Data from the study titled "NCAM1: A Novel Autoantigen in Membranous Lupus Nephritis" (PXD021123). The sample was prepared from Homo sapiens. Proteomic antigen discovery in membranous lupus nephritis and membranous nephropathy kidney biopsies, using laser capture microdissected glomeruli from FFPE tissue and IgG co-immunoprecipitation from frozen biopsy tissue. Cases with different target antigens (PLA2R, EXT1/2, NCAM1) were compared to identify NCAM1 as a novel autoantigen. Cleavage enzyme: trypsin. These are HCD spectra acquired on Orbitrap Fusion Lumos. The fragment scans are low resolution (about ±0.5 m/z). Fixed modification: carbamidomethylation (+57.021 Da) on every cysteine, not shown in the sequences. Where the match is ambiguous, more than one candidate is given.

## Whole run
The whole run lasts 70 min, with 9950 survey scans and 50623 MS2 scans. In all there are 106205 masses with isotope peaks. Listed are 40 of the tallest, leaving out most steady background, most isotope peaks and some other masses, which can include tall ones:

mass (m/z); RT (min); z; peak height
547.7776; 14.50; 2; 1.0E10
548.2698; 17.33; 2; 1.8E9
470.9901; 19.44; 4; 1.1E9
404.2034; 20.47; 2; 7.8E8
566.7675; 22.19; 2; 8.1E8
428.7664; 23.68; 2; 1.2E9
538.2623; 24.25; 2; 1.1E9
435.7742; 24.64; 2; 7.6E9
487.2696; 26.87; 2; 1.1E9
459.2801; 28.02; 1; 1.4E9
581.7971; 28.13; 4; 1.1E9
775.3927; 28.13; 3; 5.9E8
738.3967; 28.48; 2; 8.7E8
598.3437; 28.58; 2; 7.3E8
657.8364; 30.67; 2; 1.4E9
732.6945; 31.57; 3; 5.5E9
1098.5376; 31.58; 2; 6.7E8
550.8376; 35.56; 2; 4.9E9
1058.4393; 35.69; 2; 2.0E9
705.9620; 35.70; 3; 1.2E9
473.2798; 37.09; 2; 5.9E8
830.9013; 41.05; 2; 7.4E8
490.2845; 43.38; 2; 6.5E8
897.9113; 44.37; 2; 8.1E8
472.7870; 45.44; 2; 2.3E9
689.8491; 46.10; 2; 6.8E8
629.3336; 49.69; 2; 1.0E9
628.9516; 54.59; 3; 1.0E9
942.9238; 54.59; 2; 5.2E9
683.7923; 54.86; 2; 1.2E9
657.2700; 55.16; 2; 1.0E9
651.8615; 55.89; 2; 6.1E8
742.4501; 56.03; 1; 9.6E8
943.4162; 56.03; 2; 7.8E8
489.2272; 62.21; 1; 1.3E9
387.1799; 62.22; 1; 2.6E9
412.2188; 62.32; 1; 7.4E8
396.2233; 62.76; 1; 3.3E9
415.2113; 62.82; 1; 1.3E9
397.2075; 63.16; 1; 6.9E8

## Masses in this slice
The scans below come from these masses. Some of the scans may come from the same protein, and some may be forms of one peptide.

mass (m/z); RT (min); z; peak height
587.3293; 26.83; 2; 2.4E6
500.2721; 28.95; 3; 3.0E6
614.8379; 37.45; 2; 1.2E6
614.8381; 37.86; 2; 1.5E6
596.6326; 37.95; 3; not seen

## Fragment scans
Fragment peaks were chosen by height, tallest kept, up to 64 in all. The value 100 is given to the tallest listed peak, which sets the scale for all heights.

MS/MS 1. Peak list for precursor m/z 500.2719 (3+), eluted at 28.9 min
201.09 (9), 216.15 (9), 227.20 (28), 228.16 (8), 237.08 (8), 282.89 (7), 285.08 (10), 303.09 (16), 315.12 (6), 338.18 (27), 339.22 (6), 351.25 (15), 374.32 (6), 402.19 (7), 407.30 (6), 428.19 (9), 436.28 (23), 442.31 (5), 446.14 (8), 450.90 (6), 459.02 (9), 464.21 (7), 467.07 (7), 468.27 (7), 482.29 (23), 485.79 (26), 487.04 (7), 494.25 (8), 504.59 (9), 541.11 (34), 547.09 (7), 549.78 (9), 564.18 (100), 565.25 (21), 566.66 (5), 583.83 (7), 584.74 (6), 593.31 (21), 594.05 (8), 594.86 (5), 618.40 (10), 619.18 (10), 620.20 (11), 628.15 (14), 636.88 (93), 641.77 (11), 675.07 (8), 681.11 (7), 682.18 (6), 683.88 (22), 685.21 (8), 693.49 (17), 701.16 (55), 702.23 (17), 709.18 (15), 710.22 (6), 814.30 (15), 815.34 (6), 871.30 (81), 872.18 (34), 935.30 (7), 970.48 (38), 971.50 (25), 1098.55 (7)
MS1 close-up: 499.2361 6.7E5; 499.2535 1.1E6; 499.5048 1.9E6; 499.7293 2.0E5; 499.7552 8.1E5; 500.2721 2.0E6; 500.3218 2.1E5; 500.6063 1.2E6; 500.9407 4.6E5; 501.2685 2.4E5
Fragment assignments: y4 564.18, y11++ 636.88, y7 871.30, y5 701.16, y8 970.48, y7 13C 872.18, b2 227.20, y2 338.18, y8++ 485.79, y8 13C 971.50, y7++ 436.28, y10++ 593.31, y4 13C 565.25, y12++ 693.49, y5 13C 702.23, y6 814.30, y5++ 351.25, y9++ 549.78, b7 685.21, precursor-H2O+++ 494.25, y9 1098.55, b9++ 468.27, y3 467.07, b9 935.30, y4-NH3 547.09, y6 13C 815.34
ID: LLSSQVGLHPEYR
Confidence: confident
From: Exostosin-2 (EXT2, Q93063)

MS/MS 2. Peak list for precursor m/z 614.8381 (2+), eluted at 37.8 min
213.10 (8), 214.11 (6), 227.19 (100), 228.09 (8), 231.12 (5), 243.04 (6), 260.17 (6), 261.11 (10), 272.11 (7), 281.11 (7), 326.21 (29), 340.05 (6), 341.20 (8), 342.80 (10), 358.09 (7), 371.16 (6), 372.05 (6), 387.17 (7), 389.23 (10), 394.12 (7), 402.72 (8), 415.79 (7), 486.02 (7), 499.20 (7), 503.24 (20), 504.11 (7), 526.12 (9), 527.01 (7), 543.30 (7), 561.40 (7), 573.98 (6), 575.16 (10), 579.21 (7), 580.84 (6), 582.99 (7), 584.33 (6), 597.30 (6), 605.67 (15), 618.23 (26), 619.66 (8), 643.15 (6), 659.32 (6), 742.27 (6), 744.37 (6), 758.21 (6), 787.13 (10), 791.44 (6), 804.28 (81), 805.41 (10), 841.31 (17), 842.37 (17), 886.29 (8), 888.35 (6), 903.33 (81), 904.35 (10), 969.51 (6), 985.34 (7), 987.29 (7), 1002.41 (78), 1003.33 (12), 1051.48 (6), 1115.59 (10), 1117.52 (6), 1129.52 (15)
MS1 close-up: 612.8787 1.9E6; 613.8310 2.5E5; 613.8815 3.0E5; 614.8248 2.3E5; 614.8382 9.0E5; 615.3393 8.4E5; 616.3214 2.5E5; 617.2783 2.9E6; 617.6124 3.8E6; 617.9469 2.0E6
Fragment assignments: b2 227.19, y6 804.28, y7 903.33, y8 1002.41, b3 326.21, y5 618.23, y4 503.24, precursor-H2O++ 605.67, y8 13C 1003.33, y6 13C 805.41, y9 1115.59, y2 261.11, y7 13C 904.35, y3 389.23, y6++ 402.72, y7-NH3 886.29, y4 13C 504.11, y8-NH3 985.34, y3-H2O 371.16
ID: LLVVWN[+0.9840]NQNK
Confidence: leaning
Other possibilities: LLVVWNN[+0.9840]QNK [doubtful]
From: Exostosin-2 (EXT2, Q93063)

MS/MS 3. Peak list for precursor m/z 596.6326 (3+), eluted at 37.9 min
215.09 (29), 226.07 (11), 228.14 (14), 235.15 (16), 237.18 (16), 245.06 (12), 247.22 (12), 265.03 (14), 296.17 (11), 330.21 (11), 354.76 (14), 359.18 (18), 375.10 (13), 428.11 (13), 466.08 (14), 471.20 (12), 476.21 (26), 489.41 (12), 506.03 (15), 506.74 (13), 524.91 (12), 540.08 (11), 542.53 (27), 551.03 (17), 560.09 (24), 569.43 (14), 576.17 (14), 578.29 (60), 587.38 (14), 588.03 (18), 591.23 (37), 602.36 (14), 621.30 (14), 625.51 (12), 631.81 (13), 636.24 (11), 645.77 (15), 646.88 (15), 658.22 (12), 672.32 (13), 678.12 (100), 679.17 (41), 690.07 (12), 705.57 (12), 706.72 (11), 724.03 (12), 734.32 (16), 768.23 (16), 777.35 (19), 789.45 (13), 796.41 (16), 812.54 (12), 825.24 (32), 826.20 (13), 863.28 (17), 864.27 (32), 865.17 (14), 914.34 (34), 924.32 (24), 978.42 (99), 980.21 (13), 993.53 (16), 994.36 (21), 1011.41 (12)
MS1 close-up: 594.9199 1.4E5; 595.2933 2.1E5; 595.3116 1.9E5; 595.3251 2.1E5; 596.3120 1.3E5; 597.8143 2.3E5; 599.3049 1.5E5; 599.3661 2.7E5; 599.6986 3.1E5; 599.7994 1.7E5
Fragment assignments: y6 678.12, y6 13C 679.17, y5 591.23, b7 825.24, y8 864.27, y4 476.21, b8 924.32, y7 777.35, b6 768.23, b9++ or b4 506.03, y8 13C 865.17, b7 13C 826.20, y3 375.10, y2-NH3 245.06, b9 1011.41, y5++ 296.17
ID: KYVDDFGVSVSN[+0.9840]TISR
Confidence: confident
From: Exostosin-2 (EXT2, Q93063)

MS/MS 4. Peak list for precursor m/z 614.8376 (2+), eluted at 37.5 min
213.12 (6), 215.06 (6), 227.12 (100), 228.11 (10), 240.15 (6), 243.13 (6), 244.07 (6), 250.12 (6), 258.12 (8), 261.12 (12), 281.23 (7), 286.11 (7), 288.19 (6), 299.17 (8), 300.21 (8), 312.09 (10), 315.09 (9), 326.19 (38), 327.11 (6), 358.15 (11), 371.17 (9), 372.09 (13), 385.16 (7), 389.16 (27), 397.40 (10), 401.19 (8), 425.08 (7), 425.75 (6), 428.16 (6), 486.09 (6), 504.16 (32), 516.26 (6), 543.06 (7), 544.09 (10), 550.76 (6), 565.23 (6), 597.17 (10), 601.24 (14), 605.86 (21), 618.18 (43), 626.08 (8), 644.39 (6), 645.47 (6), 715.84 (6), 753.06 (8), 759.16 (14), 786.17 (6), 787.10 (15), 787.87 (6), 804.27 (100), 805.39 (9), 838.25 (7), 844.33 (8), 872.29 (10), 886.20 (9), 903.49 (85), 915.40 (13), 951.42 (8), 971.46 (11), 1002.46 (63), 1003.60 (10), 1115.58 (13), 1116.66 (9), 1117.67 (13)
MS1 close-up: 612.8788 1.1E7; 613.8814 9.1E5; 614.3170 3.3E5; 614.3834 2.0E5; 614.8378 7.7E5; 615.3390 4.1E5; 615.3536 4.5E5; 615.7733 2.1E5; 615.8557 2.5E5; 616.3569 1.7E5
Fragment assignments: b2 227.12, y6 804.27, y7 903.49, y8 1002.46, y5 618.18, b3 326.19, y4 504.16, y3 389.16, precursor-H2O++ 605.86, y5-NH3 601.24, y3-NH3 372.09, y9 1115.58, y2 261.12, y8 13C 1003.60, y9 13C 1116.66, y6 13C 805.39, y3-H2O 371.17, b8-NH3 951.42, y2-NH3 244.07, y2-H2O 243.13, y4-H2O 486.09
ID: LLVVWNN[+0.9840]QNK
Confidence: fairly confident
From: Exostosin-2 (EXT2, Q93063)

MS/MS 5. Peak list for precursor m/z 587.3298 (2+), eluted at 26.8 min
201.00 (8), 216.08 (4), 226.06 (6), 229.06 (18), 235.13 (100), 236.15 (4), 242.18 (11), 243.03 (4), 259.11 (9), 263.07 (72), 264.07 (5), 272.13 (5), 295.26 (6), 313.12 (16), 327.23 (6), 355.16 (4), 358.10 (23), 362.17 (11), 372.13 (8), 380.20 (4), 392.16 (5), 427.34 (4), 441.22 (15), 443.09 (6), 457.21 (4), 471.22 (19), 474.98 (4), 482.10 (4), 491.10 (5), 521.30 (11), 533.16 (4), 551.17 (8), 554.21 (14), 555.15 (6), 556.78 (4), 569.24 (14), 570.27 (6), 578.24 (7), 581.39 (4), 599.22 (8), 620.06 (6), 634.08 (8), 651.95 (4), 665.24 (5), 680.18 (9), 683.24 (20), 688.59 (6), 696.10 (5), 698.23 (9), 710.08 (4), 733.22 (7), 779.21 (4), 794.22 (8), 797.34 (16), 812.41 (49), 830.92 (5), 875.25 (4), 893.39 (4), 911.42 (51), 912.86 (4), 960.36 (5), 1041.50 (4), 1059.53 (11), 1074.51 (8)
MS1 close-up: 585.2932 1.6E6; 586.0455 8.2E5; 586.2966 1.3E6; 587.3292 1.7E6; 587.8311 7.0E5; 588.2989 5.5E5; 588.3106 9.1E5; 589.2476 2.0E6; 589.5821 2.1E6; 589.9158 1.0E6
Fragment assignments: b7 812.41, y6-H2O++ 358.10, b6 683.24, b3 313.12, b4 441.22, b5 554.21, y3 362.17, b2 242.18, b7-H2O 794.22, y6 733.22, b5 13C 555.15, b3-H2O 295.26, b6-H2O 665.24, y4 491.10
ID: LQAQLEESKK
Confidence: fairly confident
From: Progesterone-induced-blocking factor 1 (PIBF1, Q8WXW3)

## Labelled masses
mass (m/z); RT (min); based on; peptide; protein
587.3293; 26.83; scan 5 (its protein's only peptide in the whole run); LQAQLEESKK; PIBF1 (rests on one peptide)
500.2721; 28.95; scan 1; LLSSQVGLHPEYR; EXT2
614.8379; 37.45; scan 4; LLVVWNN[+0.9840]QNK; EXT2
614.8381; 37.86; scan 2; LLVVWN[+0.9840]NQNK (site uncertain); EXT2
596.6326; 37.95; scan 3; KYVDDFGVSVSN[+0.9840]TISR; EXT2

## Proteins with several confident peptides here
- Scans 1, 2, 3 and 4: 3 peptides of Exostosin-2 (EXT2, Q93063). These scans cover residues 113-128, 254-266 and 485-494 of its 718 residues.